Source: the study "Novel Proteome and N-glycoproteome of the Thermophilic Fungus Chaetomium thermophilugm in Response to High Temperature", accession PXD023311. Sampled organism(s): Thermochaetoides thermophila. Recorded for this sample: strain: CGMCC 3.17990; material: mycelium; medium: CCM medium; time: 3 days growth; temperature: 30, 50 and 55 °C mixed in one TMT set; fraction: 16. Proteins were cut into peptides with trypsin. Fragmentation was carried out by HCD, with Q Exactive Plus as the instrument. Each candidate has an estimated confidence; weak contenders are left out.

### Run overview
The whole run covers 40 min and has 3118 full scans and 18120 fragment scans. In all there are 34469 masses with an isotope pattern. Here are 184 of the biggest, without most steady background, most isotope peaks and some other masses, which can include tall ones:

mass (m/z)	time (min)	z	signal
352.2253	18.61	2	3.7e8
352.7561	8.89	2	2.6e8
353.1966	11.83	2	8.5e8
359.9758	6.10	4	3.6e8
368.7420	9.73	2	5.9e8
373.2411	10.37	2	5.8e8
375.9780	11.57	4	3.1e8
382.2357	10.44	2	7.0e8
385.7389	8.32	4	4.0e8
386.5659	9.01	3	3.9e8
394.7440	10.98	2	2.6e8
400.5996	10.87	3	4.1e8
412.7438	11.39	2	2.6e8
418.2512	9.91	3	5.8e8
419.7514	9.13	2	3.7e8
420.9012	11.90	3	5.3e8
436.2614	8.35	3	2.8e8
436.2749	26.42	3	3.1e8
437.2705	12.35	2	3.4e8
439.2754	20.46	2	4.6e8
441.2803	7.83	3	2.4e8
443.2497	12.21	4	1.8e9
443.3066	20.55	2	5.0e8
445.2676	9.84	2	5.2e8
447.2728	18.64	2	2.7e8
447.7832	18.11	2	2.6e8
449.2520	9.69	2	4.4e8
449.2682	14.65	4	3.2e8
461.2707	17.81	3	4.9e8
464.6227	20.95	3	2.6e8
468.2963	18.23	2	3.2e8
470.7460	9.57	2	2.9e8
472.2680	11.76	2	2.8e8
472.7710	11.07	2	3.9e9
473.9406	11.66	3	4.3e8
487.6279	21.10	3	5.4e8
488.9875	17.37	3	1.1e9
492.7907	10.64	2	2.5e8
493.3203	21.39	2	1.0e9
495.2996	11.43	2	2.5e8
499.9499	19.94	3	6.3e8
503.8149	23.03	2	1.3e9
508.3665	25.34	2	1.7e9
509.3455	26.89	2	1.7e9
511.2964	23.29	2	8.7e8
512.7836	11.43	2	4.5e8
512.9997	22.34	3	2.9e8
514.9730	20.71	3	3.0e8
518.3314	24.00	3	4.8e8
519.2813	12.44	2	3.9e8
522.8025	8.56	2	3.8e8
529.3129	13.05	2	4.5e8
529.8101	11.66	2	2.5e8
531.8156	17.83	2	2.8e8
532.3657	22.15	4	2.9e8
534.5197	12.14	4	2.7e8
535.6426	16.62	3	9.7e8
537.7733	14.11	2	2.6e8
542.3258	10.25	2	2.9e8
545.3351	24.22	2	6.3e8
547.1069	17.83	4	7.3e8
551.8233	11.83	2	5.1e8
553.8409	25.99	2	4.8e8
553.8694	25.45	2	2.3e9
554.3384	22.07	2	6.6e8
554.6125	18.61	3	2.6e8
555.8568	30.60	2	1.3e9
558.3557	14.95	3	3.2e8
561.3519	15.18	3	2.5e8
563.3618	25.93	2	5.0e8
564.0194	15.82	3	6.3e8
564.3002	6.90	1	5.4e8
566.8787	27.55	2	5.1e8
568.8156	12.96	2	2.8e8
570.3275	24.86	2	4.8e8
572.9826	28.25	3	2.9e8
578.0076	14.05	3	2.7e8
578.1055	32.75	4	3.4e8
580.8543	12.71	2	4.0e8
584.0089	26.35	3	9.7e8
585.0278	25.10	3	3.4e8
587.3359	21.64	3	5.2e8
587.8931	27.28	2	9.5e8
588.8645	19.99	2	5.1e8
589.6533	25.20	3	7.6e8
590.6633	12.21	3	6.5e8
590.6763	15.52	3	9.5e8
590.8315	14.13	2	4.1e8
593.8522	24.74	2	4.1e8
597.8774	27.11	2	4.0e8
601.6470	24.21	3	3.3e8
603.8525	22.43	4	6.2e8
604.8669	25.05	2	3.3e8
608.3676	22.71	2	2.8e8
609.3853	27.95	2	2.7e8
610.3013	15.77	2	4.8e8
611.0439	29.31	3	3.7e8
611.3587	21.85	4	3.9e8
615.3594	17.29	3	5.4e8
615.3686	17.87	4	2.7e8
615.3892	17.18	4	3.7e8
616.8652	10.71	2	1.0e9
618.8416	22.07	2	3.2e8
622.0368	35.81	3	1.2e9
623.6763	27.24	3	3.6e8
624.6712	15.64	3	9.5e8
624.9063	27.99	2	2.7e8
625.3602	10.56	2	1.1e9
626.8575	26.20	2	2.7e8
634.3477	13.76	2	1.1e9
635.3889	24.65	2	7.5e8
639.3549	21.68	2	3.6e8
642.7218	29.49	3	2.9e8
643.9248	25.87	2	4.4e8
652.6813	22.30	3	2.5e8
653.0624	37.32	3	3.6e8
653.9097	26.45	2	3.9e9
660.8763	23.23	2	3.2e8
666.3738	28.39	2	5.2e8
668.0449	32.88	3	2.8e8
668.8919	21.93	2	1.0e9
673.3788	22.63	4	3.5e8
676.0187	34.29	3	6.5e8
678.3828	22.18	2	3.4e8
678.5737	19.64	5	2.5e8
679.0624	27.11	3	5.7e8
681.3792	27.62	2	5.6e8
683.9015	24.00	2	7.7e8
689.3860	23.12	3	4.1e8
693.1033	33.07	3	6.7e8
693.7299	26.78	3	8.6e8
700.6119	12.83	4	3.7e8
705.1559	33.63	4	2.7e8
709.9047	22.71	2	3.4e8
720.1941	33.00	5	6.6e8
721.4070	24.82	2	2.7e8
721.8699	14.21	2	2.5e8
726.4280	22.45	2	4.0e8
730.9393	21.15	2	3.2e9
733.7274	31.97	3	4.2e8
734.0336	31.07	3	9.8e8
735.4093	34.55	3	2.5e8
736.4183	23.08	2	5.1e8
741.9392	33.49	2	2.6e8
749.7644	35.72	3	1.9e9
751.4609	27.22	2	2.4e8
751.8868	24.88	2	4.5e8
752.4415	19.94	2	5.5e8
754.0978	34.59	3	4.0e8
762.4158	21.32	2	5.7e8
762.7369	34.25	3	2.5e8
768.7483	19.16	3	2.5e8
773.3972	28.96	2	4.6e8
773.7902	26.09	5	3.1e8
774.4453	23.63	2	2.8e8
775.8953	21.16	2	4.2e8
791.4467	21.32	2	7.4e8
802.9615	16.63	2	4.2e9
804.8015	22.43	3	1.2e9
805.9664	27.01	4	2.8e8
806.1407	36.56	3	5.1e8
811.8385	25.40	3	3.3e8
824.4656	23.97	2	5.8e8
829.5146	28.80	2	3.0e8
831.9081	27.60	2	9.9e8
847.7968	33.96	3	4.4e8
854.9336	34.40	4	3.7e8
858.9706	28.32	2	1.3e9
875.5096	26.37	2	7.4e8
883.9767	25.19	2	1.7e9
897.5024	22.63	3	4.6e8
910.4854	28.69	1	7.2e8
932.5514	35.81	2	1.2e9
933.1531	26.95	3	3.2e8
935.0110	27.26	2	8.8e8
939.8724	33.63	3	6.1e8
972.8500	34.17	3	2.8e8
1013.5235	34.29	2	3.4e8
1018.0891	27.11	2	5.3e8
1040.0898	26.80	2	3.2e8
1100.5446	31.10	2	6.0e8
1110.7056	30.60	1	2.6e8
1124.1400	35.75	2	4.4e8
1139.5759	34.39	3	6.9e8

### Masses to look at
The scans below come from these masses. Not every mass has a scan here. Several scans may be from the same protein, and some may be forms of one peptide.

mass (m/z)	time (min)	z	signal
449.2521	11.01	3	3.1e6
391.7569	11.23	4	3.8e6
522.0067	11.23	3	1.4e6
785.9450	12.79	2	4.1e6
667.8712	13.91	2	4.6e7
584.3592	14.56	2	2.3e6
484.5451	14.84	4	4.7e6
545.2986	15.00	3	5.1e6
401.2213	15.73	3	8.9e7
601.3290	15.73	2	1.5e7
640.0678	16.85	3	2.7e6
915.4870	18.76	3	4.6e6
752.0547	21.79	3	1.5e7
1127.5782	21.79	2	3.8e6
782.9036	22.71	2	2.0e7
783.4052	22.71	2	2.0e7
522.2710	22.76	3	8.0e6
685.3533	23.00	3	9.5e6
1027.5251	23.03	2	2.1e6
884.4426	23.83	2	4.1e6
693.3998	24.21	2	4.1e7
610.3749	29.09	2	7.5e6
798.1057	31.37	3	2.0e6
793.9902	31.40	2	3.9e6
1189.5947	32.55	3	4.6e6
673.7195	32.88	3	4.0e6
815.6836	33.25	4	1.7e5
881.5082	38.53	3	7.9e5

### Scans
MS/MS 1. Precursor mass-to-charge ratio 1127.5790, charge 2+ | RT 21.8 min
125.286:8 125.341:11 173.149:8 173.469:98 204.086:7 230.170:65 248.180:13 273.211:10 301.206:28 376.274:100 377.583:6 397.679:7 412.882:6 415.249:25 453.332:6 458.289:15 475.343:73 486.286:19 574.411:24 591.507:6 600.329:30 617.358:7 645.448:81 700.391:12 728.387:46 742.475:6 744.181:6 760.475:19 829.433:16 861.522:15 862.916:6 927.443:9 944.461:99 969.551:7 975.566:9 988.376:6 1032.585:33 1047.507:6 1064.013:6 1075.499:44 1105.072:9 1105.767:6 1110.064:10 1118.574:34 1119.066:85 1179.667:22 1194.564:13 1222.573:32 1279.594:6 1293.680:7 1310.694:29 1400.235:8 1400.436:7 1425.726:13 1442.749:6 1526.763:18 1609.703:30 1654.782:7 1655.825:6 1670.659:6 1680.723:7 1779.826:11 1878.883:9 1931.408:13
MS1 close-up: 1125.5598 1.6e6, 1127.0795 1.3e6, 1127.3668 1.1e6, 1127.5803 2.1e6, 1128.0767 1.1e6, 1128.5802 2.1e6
Peptide matches:
1. (+229.16)-ANANQTDMFGNTDAVVK(+229.16) 0.99
Peaks accounted for: 376.27 y1 | 475.34 y2 | 574.41 y3 | 645.45 y4 | 760.48 y5 | 861.52 y6 | 975.57 y7 | 1032.59 y8 | 1310.69 y10 | 1425.73 y11 | 1526.76 y12 | 301.21 b1 | 415.25 b2 | 486.29 b3 | 600.33 b4 | 728.39 b5 | 829.43 b6 | 944.46 b7 | 1075.50 b8 | 1222.57 b9 | 1279.59 b10 | 1609.70 b13 | 1779.83 b15 | 1878.88 b16 | 927.44 b7-NH3 | 273.21 a1 | 458.29 a3 | 700.39 a5 | 1047.51 a8 | 1118.57 parent-H2O++ | 1119.07 parent-NH3++ | 230.17 cleaved tag

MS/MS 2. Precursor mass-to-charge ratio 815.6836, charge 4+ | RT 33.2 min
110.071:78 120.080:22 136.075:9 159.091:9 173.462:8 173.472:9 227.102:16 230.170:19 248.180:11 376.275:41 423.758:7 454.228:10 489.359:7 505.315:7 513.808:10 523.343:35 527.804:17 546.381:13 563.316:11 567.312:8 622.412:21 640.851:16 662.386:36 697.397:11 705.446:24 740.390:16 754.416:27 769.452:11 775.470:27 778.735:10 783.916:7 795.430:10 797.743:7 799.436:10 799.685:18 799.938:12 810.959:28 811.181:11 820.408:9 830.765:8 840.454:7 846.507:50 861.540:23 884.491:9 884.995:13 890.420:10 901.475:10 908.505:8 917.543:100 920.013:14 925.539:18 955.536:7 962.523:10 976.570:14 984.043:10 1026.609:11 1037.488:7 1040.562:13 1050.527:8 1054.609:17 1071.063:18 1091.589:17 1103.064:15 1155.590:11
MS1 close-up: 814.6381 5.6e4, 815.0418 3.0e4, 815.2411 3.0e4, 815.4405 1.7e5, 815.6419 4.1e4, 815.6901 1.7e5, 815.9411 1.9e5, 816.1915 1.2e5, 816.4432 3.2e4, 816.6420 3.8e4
Peptide matches:
1. (+229.16)-FWVIAAHPEINLFAAGHDN(+0.98)GVM(+15.99)VFK(+229.16) selected as M+1 0.90
Peaks accounted for: 376.28 y1 | 523.34 y2 | 622.41 y3 | 769.45 y4 | 925.54 y6 | 1040.56 y7 | 1155.59 y8 | 1103.06 y18++ | 563.32 b2 | 662.39 b3 | 775.47 b4 | 846.51 b5 | 917.54 b6 | 1054.61 b7 | 527.80 b7++ | 640.85 b9++ | 697.40 b10++ | 754.42 b11++ | 810.96 b12++ | 884.49 b13++ | 920.01 b14++ | 955.54 b15++ | 984.04 b16++ | 740.39 b18+++ | 778.74 b19+++ | 797.74 b20+++ | 830.77 b21+++ | 705.45 y4-CH4SO | 861.54 y6-CH4SO | 908.51 y6-NH3 | 976.57 y7-CH4SO | 1091.59 y8-CH4SO | 1071.06 y18-CH4SO++ | 1026.61 a7 | 799.44 parent-CH4SO++++ | 811.18 parent-NH3++++ | 227.10 int PE | 454.23 int PEIN | 567.31 int PEINL | 110.07 imm. H | 120.08 imm. F | 159.09 imm. W | 230.17 cleaved tag | 799.69 parent-CH4SO++++ 13C | 799.94 parent-CH4SO++++ 13C2 | 885.00 b13++ 13C

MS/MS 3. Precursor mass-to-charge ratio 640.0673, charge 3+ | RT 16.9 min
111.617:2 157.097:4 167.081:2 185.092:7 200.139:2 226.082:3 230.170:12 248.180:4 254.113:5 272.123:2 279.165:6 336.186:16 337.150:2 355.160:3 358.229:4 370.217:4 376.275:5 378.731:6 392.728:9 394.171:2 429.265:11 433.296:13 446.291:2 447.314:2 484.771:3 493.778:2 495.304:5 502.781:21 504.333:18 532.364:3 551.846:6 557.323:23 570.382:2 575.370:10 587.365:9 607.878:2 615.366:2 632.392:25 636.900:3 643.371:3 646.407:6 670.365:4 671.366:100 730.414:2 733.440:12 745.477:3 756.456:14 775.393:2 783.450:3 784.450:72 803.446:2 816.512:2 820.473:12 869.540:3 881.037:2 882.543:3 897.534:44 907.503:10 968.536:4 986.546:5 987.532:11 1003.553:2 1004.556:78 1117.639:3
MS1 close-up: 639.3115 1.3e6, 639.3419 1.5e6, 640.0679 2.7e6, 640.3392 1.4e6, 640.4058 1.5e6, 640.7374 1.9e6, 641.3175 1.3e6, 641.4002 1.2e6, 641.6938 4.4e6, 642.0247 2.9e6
Peptide matches:
1. (+229.16)-K(+229.16)TTAELAVNGVK(+229.16) 0.85
Peaks accounted for: 376.28 y1 | 532.36 y3 | 646.41 y4 | 745.48 y5 | 816.51 y6 | 495.30 b5++ | 551.85 b6++ | 587.37 b7++ | 636.90 b8++ | 230.17 cleaved tag

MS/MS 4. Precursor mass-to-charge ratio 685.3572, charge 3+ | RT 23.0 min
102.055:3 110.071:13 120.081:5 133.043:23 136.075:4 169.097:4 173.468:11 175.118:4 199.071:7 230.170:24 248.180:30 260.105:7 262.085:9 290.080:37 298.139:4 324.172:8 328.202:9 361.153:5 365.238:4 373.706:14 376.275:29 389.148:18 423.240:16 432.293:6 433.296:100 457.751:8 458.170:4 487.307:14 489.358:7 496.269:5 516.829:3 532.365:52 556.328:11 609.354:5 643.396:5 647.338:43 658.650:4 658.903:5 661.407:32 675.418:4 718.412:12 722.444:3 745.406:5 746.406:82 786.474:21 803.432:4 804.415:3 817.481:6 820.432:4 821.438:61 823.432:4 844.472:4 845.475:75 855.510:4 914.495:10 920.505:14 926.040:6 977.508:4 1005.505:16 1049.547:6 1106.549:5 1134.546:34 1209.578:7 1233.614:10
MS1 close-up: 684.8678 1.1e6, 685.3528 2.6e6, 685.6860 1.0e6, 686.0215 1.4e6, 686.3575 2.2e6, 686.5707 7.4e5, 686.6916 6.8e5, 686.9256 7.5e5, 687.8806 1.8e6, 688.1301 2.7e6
Peptide matches:
1. (+229.16)-GTVC(+57.02)VVC(+57.02)EVC(+57.02)EVGK(+229.16) 0.90
Peaks accounted for: 376.28 y1 | 433.30 y2 | 532.37 y3 | 661.41 y4 | 821.44 y5 | 920.51 y6 | 1049.55 y7 | 1209.58 y8 | 487.31 b3 | 647.34 b4 | 746.41 b5 | 845.48 b6 | 1005.51 b7 | 1134.55 b8 | 1233.61 b9 | 643.40 y4-H2O | 803.43 y5-H2O | 804.42 y5-NH3 | 718.41 a5 | 817.48 a6 | 977.51 a7 | 1106.55 a8 | 260.11 int VC(+57.02) | 262.09 int C(+57.02)E-CO | 290.08 int C(+57.02)E | 361.15 int TVC(+57.02) | 389.15 int VC(+57.02)E | 102.06 imm. E | 133.04 imm. C(cam) | 230.17 cleaved tag

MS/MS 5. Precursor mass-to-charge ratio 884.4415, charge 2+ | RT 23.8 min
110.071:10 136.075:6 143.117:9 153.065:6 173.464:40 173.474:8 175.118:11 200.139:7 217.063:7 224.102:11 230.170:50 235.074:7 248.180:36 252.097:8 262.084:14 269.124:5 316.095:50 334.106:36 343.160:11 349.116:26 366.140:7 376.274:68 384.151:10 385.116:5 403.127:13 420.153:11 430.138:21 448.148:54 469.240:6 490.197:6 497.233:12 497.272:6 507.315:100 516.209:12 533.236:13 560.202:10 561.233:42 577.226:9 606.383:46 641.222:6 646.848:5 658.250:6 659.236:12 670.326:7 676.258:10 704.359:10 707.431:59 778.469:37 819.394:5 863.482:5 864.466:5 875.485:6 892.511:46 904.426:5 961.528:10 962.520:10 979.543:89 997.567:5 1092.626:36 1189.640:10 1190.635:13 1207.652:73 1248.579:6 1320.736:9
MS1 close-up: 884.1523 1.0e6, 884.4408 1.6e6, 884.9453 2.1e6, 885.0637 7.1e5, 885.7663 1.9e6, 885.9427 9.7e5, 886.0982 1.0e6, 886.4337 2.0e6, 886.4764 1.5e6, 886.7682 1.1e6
Peptide matches:
1. (+42.01)-GSM(+15.99)NIDLSNATVMK(+229.16) 0.99
Peaks accounted for: 376.27 y1 | 507.32 y2 | 606.38 y3 | 707.43 y4 | 778.47 y5 | 892.51 y6 | 979.54 y7 | 1092.63 y8 | 1207.65 y9 | 1320.74 y10 | 334.11 b3 | 448.15 b4 | 561.23 b5 | 676.26 b6 | 875.49 y6-NH3 | 961.53 y7-H2O | 962.52 y7-NH3 | 1189.64 y9-H2O | 1190.64 y9-NH3 | 316.10 b3-H2O | 384.15 b4-CH4SO | 430.14 b4-H2O | 497.23 b5-CH4SO | 658.25 b6-H2O | 659.24 b6-NH3 | 420.15 a4 | 533.24 a5 | 217.06 int SM(+15.99)-H2O | 235.07 int SM(+15.99) | 262.08 int M(+15.99)N | 343.16 int NID | 349.12 int SM(+15.99)N | 490.20 int M(+15.99)NID | 230.17 cleaved tag

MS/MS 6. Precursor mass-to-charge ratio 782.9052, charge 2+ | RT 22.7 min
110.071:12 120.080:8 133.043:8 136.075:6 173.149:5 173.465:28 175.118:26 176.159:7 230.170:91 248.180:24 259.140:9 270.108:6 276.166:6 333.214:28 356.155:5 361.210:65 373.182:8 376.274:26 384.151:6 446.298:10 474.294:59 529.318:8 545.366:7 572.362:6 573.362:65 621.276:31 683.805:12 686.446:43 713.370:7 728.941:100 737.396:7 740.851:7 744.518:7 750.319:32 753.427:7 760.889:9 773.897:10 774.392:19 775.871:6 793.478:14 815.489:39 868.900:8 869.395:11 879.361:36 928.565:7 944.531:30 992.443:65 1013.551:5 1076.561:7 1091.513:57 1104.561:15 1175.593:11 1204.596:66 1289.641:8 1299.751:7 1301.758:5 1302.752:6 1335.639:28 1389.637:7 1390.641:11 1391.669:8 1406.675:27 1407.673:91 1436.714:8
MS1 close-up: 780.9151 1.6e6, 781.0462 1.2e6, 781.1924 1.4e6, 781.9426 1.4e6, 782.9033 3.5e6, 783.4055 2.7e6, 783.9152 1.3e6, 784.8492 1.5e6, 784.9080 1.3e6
Peptide matches:
1. (+229.16)-MLVIEEC(+57.02)ANTR 0.99
Peaks accounted for: 175.12 y1 | 276.17 y2 | 621.28 y5 | 750.32 y6 | 879.36 y7 | 992.44 y8 | 1091.51 y9 | 1204.60 y10 | 361.21 b1 | 474.29 b2 | 573.36 b3 | 686.45 b4 | 815.49 b5 | 944.53 b6 | 1104.56 b7 | 1175.59 b8 | 1289.64 b9 | 259.14 y2-NH3 | 373.18 y3-NH3 | 333.21 a1 | 446.30 a2 | 545.37 a3 | 1076.56 a7 | 773.90 parent-H2O++ | 774.39 parent-NH3++ | 133.04 imm. C(cam) | 230.17 cleaved tag

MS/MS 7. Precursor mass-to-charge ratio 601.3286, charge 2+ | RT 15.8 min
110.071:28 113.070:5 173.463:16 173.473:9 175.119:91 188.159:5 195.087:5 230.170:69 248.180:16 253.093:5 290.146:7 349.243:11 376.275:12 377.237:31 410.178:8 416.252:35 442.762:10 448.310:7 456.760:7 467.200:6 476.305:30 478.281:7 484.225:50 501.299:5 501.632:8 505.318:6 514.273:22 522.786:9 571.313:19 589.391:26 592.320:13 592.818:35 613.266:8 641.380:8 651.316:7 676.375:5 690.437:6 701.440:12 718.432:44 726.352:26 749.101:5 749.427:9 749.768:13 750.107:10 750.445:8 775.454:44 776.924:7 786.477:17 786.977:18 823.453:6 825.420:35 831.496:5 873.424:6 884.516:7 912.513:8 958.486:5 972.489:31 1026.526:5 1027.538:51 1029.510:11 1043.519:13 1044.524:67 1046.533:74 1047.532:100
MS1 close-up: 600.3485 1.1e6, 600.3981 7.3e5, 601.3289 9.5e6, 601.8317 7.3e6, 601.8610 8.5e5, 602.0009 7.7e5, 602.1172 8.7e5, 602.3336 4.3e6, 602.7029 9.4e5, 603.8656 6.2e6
Peptide matches:
1. (+229.16)-FVLEGHDR 0.99
Peaks accounted for: 175.12 y1 | 290.15 y2 | 484.23 y4 | 613.27 y5 | 726.35 y6 | 825.42 y7 | 377.24 b1 | 476.31 b2 | 589.39 b3 | 718.43 b4 | 775.45 b5 | 912.51 b6 | 456.76 b6++ | 1027.54 b7 | 514.27 b7++ | 410.18 y3-NH3 | 467.20 y4-NH3 | 349.24 a1 | 448.31 a2 | 690.44 a4 | 884.52 a6 | 592.32 parent-H2O++ | 592.82 parent-NH3++ | 195.09 int GH | 253.09 int HD | 110.07 imm. H | 230.17 cleaved tag

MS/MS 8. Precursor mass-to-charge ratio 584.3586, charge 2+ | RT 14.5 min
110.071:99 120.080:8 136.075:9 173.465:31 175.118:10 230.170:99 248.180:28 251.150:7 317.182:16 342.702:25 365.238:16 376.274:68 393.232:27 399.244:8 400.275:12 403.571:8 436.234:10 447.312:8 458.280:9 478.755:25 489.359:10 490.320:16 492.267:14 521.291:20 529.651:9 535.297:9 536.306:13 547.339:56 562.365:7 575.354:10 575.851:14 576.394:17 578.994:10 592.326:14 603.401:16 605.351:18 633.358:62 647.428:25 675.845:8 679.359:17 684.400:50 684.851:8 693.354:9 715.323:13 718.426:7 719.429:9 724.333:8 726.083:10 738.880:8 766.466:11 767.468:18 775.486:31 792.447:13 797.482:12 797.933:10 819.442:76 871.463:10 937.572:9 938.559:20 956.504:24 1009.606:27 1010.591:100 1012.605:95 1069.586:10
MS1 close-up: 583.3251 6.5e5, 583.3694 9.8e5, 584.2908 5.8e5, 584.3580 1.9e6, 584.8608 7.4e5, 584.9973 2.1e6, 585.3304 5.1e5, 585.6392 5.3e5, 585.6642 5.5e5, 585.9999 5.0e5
Peptide matches:
1. (+229.16)-GAYASIK(+229.16) 0.45
Peaks accounted for: 376.27 y1 | 489.36 y2 | 576.39 y3 | 647.43 y4 | 521.29 b3 | 592.33 b4 | 679.36 b5 | 792.45 b6 | 575.35 parent-H2O++ | 575.85 parent-NH3++ | 136.08 imm. Y | 230.17 cleaved tag

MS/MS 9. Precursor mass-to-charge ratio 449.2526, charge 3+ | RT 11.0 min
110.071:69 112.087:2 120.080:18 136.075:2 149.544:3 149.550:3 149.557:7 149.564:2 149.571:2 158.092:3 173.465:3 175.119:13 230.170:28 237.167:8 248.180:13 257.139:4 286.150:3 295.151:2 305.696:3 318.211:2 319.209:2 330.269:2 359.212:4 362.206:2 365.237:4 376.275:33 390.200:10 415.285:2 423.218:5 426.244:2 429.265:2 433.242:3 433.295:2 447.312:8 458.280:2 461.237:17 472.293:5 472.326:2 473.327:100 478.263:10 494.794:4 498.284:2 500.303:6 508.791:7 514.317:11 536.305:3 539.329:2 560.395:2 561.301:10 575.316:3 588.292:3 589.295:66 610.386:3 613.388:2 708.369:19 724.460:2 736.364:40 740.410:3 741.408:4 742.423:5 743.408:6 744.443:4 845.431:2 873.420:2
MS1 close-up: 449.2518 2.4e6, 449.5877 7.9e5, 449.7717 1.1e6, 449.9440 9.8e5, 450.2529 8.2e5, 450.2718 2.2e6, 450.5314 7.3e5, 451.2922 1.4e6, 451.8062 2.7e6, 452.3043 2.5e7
Peptide matches:
1. (+229.16)-C(+57.02)AQFHPK(+229.16) 0.98
Peaks accounted for: 376.28 y1 | 473.33 y2 | 237.17 y2++ | 610.39 y3 | 305.70 y3++ | 390.20 b1 | 461.24 b2 | 589.30 b3 | 736.36 b4 | 873.42 b5 | 362.21 a1 | 433.24 a2 | 561.30 a3 | 708.37 a4 | 845.43 a5 | 110.07 imm. H | 120.08 imm. F | 230.17 cleaved tag

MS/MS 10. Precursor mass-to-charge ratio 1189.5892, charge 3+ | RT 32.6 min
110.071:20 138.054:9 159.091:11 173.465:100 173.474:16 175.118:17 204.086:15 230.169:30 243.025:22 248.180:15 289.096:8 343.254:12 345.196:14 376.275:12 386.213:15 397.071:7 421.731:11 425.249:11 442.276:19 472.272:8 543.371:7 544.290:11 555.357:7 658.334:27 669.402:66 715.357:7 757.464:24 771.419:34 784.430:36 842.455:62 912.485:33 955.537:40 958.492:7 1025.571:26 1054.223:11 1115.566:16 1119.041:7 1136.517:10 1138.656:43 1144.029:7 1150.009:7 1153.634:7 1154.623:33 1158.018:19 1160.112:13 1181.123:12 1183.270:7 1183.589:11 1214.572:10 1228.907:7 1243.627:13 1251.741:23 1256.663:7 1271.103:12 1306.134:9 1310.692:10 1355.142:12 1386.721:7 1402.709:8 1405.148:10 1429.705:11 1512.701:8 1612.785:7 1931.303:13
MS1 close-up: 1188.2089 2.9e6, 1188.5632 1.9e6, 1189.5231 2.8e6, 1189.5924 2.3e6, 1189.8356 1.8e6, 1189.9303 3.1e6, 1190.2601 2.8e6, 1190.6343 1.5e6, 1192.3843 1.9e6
Peptide matches:
1. (+229.16)-DAGANLAIC(+57.02)QWGFDDEANHLLLQN(+0.98)NLPAVR selected as M+1 0.85
Peaks accounted for: 175.12 y1 | 442.28 y4 | 555.36 y5 | 669.40 y6 | 784.43 y7 | 912.49 y8 | 1025.57 y9 | 1138.66 y10 | 1251.74 y11 | 345.20 b1 | 544.29 b4 | 658.33 b5 | 771.42 b6 | 842.46 b7 | 955.54 b8 | 1115.57 b9 | 1243.63 b10 | 1429.71 b11 | 1158.02 b19++ | 1271.10 b21++ | 425.25 y4-NH3 | 1183.59 parent-NH3+++ | 289.10 int C(+57.02)Q | 110.07 imm. H | 159.09 imm. W | 230.17 cleaved tag

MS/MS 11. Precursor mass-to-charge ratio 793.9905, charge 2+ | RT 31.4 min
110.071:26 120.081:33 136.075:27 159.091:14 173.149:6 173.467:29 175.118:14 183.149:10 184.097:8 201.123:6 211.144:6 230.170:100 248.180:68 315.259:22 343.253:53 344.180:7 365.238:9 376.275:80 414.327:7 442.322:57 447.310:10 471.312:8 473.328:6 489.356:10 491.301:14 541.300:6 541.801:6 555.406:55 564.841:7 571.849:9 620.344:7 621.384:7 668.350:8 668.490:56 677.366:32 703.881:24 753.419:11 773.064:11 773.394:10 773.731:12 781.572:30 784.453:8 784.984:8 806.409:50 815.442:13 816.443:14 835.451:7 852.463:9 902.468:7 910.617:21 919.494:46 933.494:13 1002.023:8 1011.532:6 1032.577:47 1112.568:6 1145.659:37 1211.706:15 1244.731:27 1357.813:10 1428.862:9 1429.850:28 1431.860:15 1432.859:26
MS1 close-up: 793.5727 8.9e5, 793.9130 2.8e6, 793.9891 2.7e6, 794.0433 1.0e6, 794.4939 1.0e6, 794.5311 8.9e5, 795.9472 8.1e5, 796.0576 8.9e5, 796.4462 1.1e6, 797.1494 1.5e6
Peptide matches:
1. (+229.16)-LVILIEGEDK(+229.16) 0.99
Peaks accounted for: 376.28 y1 | 491.30 y2 | 620.34 y3 | 677.37 y4 | 806.41 y5 | 919.49 y6 | 1032.58 y7 | 1145.66 y8 | 1244.73 y9 | 343.25 b1 | 442.32 b2 | 555.41 b3 | 668.49 b4 | 781.57 b5 | 910.62 b6 | 1211.71 b9 | 902.47 y6-NH3 | 315.26 a1 | 414.33 a2 | 784.98 parent-H2O++ | 230.17 cleaved tag

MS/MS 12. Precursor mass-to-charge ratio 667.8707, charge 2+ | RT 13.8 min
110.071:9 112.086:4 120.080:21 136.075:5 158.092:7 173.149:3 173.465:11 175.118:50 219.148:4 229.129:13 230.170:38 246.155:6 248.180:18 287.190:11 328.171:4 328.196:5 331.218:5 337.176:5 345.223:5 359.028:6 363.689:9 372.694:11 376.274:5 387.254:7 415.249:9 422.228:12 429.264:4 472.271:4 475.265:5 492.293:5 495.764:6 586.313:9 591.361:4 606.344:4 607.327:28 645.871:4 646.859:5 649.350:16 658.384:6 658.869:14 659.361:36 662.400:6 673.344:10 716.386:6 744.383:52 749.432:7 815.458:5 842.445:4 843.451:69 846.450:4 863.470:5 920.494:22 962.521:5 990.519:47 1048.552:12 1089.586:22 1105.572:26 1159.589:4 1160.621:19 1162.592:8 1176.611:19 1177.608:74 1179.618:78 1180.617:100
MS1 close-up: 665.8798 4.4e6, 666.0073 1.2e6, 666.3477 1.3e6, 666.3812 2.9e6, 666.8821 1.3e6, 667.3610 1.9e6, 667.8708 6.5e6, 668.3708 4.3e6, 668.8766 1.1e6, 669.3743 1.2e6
Peptide matches:
1. (+229.16)-GQGNSAVFVAR 0.99
Peaks accounted for: 175.12 y1 | 246.16 y2 | 345.22 y3 | 492.29 y4 | 591.36 y5 | 662.40 y6 | 749.43 y7 | 863.47 y8 | 920.49 y9 | 1048.55 y10 | 287.19 b1 | 415.25 b2 | 472.27 b3 | 586.31 b4 | 673.34 b5 | 744.38 b6 | 843.45 b7 | 990.52 b8 | 1089.59 b9 | 1160.62 b10 | 158.09 y1-NH3 | 229.13 y2-NH3 | 328.20 y3-NH3 | 475.27 y4-NH3 | 846.45 y8-NH3 | 387.25 a2 | 716.39 a6 | 815.46 a7 | 962.52 a8 | 658.87 parent-H2O++ | 659.36 parent-NH3++ | 112.09 imm. R-NH3 | 120.08 imm. F | 230.17 cleaved tag

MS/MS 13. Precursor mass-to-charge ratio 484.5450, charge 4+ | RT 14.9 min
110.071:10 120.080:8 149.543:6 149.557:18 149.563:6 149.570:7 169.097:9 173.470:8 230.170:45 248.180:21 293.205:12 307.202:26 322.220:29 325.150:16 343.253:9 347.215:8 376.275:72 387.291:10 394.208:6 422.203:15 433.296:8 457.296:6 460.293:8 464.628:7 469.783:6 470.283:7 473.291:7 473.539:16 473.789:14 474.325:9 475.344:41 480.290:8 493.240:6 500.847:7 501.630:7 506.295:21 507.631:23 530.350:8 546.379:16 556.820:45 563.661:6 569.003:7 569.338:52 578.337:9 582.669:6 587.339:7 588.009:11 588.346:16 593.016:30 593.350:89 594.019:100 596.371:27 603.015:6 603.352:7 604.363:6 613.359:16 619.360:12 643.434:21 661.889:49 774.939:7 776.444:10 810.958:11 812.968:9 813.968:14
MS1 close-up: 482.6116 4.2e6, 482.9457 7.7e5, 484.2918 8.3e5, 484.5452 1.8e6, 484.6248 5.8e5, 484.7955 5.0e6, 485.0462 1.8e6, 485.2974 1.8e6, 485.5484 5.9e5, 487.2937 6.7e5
Peptide matches: unknown

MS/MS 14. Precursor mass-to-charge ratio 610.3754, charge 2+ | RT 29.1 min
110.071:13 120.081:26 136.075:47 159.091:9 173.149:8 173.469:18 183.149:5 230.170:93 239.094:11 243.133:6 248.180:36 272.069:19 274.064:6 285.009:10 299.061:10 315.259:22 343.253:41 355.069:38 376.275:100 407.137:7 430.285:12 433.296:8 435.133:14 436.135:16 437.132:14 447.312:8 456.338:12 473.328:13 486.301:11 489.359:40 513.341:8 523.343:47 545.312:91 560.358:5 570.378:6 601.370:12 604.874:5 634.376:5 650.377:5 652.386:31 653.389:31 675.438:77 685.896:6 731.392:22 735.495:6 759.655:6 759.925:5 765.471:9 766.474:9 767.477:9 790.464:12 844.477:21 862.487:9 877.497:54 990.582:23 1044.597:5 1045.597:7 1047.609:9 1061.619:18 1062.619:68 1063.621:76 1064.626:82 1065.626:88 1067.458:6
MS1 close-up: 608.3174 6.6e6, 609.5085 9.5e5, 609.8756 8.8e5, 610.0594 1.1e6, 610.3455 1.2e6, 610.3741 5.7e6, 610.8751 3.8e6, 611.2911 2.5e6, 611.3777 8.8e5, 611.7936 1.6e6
Peptide matches: unknown

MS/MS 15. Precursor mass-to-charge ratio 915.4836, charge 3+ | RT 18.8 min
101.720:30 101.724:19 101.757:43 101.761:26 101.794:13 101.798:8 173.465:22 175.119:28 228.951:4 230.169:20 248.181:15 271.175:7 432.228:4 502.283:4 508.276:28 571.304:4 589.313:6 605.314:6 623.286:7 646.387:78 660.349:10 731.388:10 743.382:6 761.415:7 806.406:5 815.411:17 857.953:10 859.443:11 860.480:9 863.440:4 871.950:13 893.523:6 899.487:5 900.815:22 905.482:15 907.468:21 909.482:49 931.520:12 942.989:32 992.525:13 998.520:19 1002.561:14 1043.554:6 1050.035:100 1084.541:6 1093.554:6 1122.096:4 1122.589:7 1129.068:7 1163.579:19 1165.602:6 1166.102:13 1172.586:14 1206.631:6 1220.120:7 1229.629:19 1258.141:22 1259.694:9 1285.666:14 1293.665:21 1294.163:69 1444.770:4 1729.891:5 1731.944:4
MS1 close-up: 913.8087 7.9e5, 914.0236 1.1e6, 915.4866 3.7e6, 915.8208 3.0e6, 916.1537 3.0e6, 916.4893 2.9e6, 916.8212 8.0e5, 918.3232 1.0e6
Peptide matches:
1. (+229.16)-GGASSAAQRPTSGQGSLAAVDSASILR 0.99
Peaks accounted for: 175.12 y1 | 646.39 y6 | 761.42 y7 | 860.48 y8 | 931.52 y9 | 1002.56 y10 | 1259.69 y13 | 1444.77 y15 | 1729.89 y18 | 1122.10 y23++ | 1165.60 y24++ | 1229.63 y26++ | 502.28 b4 | 589.31 b5 | 660.35 b6 | 731.39 b7 | 859.44 b8 | 508.28 b9++ | 743.38 b14++ | 815.41 b16++ | 871.95 b17++ | 907.47 b18++ | 942.99 b19++ | 992.53 b20++ | 1050.04 b21++ | 1093.55 b22++ | 1129.07 b23++ | 1172.59 b24++ | 1285.67 b26++ | 271.18 y2-NH3 | 571.30 b5-H2O | 998.52 b9-NH3 | 806.41 b16-H2O++ | 863.44 b17-NH3++ | 1084.54 b22-H2O++ | 1163.58 b24-H2O++ | 1220.12 b25-H2O++ | 909.48 parent-H2O+++ | 230.17 cleaved tag | 1122.59 y23++ 13C | 1166.10 y24++ 13C

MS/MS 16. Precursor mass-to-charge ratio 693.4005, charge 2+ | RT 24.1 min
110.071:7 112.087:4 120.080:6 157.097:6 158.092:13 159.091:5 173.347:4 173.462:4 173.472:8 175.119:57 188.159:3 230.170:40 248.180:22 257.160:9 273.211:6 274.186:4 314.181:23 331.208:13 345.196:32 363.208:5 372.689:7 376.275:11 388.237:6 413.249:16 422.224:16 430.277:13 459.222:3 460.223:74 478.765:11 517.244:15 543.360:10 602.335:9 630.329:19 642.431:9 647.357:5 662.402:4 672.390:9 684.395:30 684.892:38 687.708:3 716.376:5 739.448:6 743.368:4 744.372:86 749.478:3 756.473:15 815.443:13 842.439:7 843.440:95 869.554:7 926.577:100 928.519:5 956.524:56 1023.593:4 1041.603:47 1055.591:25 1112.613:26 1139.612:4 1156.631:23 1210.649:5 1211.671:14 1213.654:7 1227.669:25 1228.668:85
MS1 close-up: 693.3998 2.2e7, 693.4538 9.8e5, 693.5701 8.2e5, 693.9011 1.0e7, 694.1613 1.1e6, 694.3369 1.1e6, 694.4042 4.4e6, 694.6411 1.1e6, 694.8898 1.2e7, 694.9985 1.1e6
Peptide matches:
1. (+229.16)-DN(+0.98)GLNVIVGVR 0.99
Peaks accounted for: 175.12 y1 | 274.19 y2 | 331.21 y3 | 430.28 y4 | 543.36 y5 | 642.43 y6 | 756.47 y7 | 869.55 y8 | 926.58 y9 | 1041.60 y10 | 345.20 b1 | 460.22 b2 | 517.24 b3 | 630.33 b4 | 744.37 b5 | 843.44 b6 | 956.52 b7 | 1055.59 b8 | 1112.61 b9 | 1211.67 b10 | 158.09 y1-NH3 | 257.16 y2-NH3 | 314.18 y3-NH3 | 413.25 y4-NH3 | 739.45 y7-NH3 | 602.34 a4 | 716.38 a5 | 815.44 a6 | 684.40 parent-H2O++ | 684.89 parent-NH3++ | 157.10 int VG | 112.09 imm. R-NH3 | 230.17 cleaved tag

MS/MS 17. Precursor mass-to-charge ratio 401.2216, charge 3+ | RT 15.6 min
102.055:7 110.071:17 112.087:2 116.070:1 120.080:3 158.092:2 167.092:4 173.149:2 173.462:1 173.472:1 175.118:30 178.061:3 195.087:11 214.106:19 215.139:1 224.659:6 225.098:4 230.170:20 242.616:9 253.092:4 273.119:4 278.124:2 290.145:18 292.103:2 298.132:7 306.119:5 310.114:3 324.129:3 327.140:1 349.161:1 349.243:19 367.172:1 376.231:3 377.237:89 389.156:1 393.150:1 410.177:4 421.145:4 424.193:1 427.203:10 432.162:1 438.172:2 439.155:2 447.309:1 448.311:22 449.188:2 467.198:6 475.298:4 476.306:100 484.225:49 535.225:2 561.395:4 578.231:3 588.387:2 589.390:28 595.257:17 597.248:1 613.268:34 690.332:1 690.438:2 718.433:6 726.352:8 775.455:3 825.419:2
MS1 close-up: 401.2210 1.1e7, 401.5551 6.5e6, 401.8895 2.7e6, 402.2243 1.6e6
The same neutral mass as scan 7, at another charge and at about the same time. The peaks in common include that scan's b4, b5, y1, y2, y4, y5, y6 and y7.
Peptide matches:
1. (+229.16)-FVLEGHDR 0.99
Peaks accounted for: 175.12 y1 | 290.15 y2 | 427.20 y3 | 214.11 y3++ | 484.23 y4 | 242.62 y4++ | 613.27 y5 | 726.35 y6 | 825.42 y7 | 377.24 b1 | 476.31 b2 | 589.39 b3 | 718.43 b4 | 775.46 b5 | 158.09 y1-NH3 | 273.12 y2-NH3 | 410.18 y3-NH3 | 467.20 y4-NH3 | 595.26 y5-H2O | 298.13 y5-H2O++ | 349.24 a1 | 448.31 a2 | 561.40 a3 | 690.44 a4 | 167.09 int GH-CO | 195.09 int GH | 225.10 int HD-CO | 253.09 int HD | 306.12 int EGH-H2O | 310.11 int GHD | 324.13 int EGH | 439.16 int EGHD | 102.06 imm. E | 110.07 imm. H | 112.09 imm. R-NH3 | 120.08 imm. F | 230.17 cleaved tag

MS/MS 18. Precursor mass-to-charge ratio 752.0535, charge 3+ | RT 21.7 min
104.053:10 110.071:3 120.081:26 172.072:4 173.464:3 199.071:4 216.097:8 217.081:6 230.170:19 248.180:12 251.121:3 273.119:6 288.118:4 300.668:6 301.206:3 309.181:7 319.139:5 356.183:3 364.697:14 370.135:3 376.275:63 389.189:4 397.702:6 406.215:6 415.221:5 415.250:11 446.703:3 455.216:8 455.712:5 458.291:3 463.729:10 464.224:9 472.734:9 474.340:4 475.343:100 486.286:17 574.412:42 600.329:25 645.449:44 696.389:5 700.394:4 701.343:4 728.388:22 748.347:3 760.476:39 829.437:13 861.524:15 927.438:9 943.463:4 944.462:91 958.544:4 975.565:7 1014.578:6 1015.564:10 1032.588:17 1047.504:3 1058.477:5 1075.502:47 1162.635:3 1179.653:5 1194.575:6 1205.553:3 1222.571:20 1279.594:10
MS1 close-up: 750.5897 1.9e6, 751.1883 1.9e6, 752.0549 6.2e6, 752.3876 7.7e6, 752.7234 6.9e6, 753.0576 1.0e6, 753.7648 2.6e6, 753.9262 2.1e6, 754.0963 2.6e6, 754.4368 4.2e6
Same neutral mass as scan 1, at another charge and at about the same time. The peaks in common include that scan's y1, y2, y3, y4, y5, y6, y7 and y8.
Peptide matches:
1. (+229.16)-ANANQTDMFGNTDAVVK(+229.16) 0.99
Peaks accounted for: 376.28 y1 | 475.34 y2 | 574.41 y3 | 645.45 y4 | 760.48 y5 | 861.52 y6 | 975.57 y7 | 1032.59 y8 | 1179.65 y9 | 301.21 b1 | 415.25 b2 | 486.29 b3 | 600.33 b4 | 728.39 b5 | 829.44 b6 | 944.46 b7 | 1075.50 b8 | 1222.57 b9 | 1279.59 b10 | 958.54 y7-NH3 | 1014.58 y8-H2O | 1015.56 y8-NH3 | 1162.64 y9-NH3 | 927.44 b7-NH3 | 1058.48 b8-NH3 | 1205.55 b9-NH3 | 458.29 a3 | 700.39 a5 | 1047.50 a8 | 1194.58 a9 | 172.07 int GN | 199.07 int TD-H2O | 216.10 int NT | 217.08 int TD | 273.12 int GNT | 288.12 int TDA | 319.14 int FGN | 104.05 imm. M | 120.08 imm. F | 230.17 cleaved tag

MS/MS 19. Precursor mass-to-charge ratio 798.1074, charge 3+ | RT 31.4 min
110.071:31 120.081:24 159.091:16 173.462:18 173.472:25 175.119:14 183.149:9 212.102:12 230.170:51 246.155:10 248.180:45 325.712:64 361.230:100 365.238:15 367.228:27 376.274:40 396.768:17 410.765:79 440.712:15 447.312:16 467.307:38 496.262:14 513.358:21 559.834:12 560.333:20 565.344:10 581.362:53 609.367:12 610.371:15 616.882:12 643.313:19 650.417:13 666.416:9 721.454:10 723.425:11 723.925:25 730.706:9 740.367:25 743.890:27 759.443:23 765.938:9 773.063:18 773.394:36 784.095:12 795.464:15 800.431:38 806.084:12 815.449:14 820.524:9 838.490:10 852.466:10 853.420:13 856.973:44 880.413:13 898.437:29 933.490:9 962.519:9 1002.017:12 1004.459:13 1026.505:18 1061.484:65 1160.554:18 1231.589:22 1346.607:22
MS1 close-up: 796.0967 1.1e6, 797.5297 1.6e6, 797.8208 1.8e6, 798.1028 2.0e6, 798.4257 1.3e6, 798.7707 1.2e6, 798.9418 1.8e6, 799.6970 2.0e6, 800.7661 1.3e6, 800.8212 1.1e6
Peptide matches:
1. (+229.16)-GILHAVLIN(+0.98)AVGSENEVAEAR 0.99
Peaks accounted for: 175.12 y1 | 246.16 y2 | 1004.46 y9 | 1061.48 y10 | 1160.55 y11 | 1231.59 y12 | 1346.61 y13 | 513.36 b3 | 650.42 b4 | 325.71 b4++ | 721.45 b5 | 361.23 b5++ | 820.52 b6 | 410.77 b6++ | 467.31 b7++ | 581.36 b9++ | 616.88 b10++ | 666.42 b11++ | 110.07 imm. H | 230.17 cleaved tag

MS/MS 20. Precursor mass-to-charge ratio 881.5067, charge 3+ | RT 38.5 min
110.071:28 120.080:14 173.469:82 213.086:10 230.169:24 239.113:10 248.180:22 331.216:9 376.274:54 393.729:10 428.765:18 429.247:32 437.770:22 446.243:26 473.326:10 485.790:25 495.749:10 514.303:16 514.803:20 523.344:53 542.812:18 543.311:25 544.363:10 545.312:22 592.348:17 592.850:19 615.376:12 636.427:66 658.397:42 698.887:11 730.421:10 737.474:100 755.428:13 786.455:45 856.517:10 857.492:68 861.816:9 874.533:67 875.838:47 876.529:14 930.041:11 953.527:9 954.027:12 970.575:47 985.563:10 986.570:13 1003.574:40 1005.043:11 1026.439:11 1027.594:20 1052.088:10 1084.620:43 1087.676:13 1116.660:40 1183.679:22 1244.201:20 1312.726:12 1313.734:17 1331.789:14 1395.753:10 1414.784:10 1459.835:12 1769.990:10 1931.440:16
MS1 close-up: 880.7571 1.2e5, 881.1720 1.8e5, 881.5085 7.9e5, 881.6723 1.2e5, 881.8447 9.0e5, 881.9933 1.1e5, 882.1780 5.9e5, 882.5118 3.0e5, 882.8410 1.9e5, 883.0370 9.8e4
Peptide matches:
1. (+229.16)-TDVIQALGGVETILEHTLFK(+229.16) 0.99
Peaks accounted for: 376.27 y1 | 523.34 y2 | 636.43 y3 | 737.47 y4 | 874.53 y5 | 437.77 y5++ | 1003.57 y6 | 1116.66 y7 | 615.38 y8++ | 1459.84 y10 | 730.42 y10++ | 331.22 b1 | 446.24 b2 | 545.31 b3 | 658.40 b4 | 786.46 b5 | 857.49 b6 | 970.58 b7 | 1027.59 b8 | 1084.62 b9 | 1183.68 b10 | 1312.73 b11 | 953.53 b16++ | 856.52 y5-H2O | 428.77 y5-H2O++ | 985.56 y6-H2O | 1052.09 b18-NH3++ | 875.84 parent-NH3+++ | 239.11 int HT | 110.07 imm. H | 120.08 imm. F | 230.17 cleaved tag | 954.03 b16++ 13C | 1313.73 b11 13C

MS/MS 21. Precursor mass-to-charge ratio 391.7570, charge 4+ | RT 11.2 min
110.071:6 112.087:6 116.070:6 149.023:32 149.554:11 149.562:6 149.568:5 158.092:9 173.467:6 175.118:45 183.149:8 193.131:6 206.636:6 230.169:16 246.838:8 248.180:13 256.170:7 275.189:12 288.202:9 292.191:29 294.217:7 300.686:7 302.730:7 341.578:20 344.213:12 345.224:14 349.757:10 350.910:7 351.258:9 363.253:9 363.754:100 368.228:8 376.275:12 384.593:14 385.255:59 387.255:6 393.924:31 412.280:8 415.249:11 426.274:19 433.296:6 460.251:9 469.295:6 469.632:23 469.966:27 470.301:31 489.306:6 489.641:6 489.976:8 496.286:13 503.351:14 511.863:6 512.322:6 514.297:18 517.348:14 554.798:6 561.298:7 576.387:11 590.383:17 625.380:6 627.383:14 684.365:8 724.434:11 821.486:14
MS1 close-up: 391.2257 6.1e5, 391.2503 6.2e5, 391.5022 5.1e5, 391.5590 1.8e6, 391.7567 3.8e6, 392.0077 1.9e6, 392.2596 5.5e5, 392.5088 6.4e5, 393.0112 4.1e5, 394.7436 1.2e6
Peptide matches:
1. (+229.16)-K(+229.16)RPPLEPIR 0.99
Peaks accounted for: 175.12 y1 | 288.20 y2 | 385.26 y3 | 193.13 y3++ | 514.30 y4 | 627.38 y5 | 724.43 y6 | 821.49 y7 | 294.22 b1++ | 350.91 b5+++ | 590.38 b6++ | 393.92 b6+++ | 426.27 b7+++ | 158.09 y1-NH3 | 368.23 y3-NH3 | 496.29 y4-H2O | 363.75 b2-NH3++ | 412.28 b3-NH3++ | 517.35 b5-NH3++ | 387.26 parent-H2O++++ | 112.09 imm. R-NH3 | 230.17 cleaved tag

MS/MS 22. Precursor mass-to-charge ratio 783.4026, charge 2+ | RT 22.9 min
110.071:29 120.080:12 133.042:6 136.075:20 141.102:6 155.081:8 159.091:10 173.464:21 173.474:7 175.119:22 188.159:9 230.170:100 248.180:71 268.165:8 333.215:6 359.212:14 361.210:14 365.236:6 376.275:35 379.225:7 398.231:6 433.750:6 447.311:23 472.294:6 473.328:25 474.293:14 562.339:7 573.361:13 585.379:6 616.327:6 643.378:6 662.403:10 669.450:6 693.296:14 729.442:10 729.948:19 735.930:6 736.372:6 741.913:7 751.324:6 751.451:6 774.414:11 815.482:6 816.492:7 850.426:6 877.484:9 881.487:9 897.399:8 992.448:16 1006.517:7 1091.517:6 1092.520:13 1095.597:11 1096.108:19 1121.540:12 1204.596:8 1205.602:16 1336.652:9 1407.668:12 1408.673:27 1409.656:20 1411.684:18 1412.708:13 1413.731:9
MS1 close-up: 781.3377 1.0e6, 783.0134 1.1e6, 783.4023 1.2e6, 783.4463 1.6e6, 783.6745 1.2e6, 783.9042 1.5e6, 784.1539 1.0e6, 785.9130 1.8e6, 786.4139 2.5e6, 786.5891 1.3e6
Peptide matches:
1. (+229.16)-MLVIEEC(+57.02)ANTR selected as M+1 0.70
Peaks accounted for: 175.12 y1 | 992.45 y8 | 1091.52 y9 | 1204.60 y10 | 361.21 b1 | 474.29 b2 | 573.36 b3 | 815.48 b5 | 333.22 a1 | 133.04 imm. C(cam) | 230.17 cleaved tag | 816.49 b5 13C | 1092.52 y9 13C | 1205.60 y10 13C

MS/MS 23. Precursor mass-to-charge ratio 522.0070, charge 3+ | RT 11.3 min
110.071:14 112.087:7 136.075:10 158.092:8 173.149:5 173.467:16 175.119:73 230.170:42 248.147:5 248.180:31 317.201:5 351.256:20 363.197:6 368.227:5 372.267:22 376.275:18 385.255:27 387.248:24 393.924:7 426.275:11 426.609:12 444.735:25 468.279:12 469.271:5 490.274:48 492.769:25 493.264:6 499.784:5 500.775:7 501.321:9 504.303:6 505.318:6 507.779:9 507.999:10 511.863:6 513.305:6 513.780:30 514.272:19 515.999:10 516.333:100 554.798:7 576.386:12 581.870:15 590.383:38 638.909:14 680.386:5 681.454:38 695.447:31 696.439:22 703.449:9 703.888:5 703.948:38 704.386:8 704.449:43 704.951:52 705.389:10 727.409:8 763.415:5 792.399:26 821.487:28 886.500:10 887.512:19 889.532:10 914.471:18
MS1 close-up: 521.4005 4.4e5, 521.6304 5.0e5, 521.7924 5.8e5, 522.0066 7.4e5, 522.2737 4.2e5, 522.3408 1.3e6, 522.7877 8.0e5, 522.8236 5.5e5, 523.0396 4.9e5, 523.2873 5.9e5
The same neutral mass as scan 21, at another charge and at about the same time. Recurring here: that scan's b6++, y1, y3 and y7.
Peptide matches:
1. (+229.16)-K(+229.16)RPPLEPIR 0.95
Peaks accounted for: 175.12 y1 | 385.26 y3 | 821.49 y7 | 372.27 b2++ | 590.38 b6++ | 638.91 b7++ | 695.45 b8++ | 158.09 y1-NH3 | 368.23 y3-NH3 | 581.87 b6-NH3++ | 516.00 parent-H2O+++ | 516.33 parent-NH3+++ | 112.09 imm. R-NH3 | 230.17 cleaved tag

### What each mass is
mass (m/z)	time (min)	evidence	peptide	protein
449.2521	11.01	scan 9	(+229.16)-C(+57.02)AQFHPK(+229.16)	Coatomer subunit alpha (G0SB59)
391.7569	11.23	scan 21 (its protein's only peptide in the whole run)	(+229.16)-K(+229.16)RPPLEPIR	Putative exocyst complex component sec3 protein (G0S8T7) (rests on one peptide)
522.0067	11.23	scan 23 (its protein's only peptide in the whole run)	(+229.16)-K(+229.16)RPPLEPIR	Putative exocyst complex component sec3 protein (G0S8T7) (rests on one peptide)
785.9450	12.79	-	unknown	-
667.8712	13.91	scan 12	(+229.16)-GQGNSAVFVAR	Coatomer subunit alpha (G0SB59)
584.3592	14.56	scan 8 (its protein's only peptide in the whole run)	(+229.16)-GAYASIK(+229.16) (only a guess)	non-specific serine/threonine protein kinase (G0SD70), if the peptide is right (rests on one peptide)
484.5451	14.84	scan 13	unknown	-
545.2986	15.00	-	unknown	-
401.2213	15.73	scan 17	(+229.16)-FVLEGHDR	Coatomer subunit alpha (G0SB59)
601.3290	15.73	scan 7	(+229.16)-FVLEGHDR	Coatomer subunit alpha (G0SB59)
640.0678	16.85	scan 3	(+229.16)-K(+229.16)TTAELAVNGVK(+229.16)	Coatomer subunit alpha (G0SB59)
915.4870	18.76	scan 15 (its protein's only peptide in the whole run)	(+229.16)-GGASSAAQRPTSGQGSLAAVDSASILR	Exocyst complex protein EXO70 (G0S641) (rests on one peptide)
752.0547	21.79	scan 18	(+229.16)-ANANQTDMFGNTDAVVK(+229.16)	Coatomer subunit alpha (G0SB59)
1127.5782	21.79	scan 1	(+229.16)-ANANQTDMFGNTDAVVK(+229.16)	Coatomer subunit alpha (G0SB59)
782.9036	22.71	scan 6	(+229.16)-MLVIEEC(+57.02)ANTR	T-complex protein 1 subunit epsilon (G0S918)
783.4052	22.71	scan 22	(+229.16)-MLVIEEC(+57.02)ANTR selected as M+1 (uncertain)	T-complex protein 1 subunit epsilon (G0S918), if the peptide is right
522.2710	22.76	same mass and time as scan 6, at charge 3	(+229.16)-MLVIEEC(+57.02)ANTR	T-complex protein 1 subunit epsilon (G0S918)
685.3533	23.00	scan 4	(+229.16)-GTVC(+57.02)VVC(+57.02)EVC(+57.02)EVGK(+229.16)	Coatomer subunit alpha (G0SB59)
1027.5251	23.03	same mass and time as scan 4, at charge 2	(+229.16)-GTVC(+57.02)VVC(+57.02)EVC(+57.02)EVGK(+229.16)	Coatomer subunit alpha (G0SB59)
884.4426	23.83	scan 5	(+42.01)-GSM(+15.99)NIDLSNATVMK(+229.16)	T-complex protein 1 subunit epsilon (G0S918)
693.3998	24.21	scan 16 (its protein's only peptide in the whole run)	(+229.16)-DN(+0.98)GLNVIVGVR	Ketol-acid reductoisomerase, mitochondrial (G0SDG3) (rests on one peptide)
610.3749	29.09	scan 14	unknown	-
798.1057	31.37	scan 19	(+229.16)-GILHAVLIN(+0.98)AVGSENEVAEAR	Coatomer subunit alpha (G0SB59)
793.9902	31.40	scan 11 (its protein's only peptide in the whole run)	(+229.16)-LVILIEGEDK(+229.16)	Enoyl reductase (ER) domain-containing protein (G0S3V8) (rests on one peptide)
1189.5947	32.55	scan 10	(+229.16)-DAGANLAIC(+57.02)QWGFDDEANHLLLQN(+0.98)NLPAVR selected as M+1	T-complex protein 1 subunit epsilon (G0S918)
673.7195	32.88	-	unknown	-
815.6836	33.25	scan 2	(+229.16)-FWVIAAHPEINLFAAGHDN(+0.98)GVM(+15.99)VFK(+229.16) selected as M+1	Coatomer subunit alpha (G0SB59)
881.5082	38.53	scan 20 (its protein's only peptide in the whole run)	(+229.16)-TDVIQALGGVETILEHTLFK(+229.16)	Putative pre-mRNA splicing factor (G0SFL3) (rests on one peptide)

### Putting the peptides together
- Scans 1, 2, 3, 4, 7, 9, 12, 17, 18 and 19: 8 peptides of Coatomer subunit alpha (CTHT_0049000, G0SB59, Chaetomium thermophilum). These scans cover residues 141-147, 187-211, 299-323, 418-428, 488-499, 1018-1038 and 1190-1203 of its 1212 residues.
- Scans 5, 6 and 10: 3 peptides of T-complex protein 1 subunit epsilon (CTHT_0044220, G0S918, Chaetomium thermophilum). These scans cover residues 2-15, 300-329 and 377-387 of its 551 residues. Scan 22 may belong here too.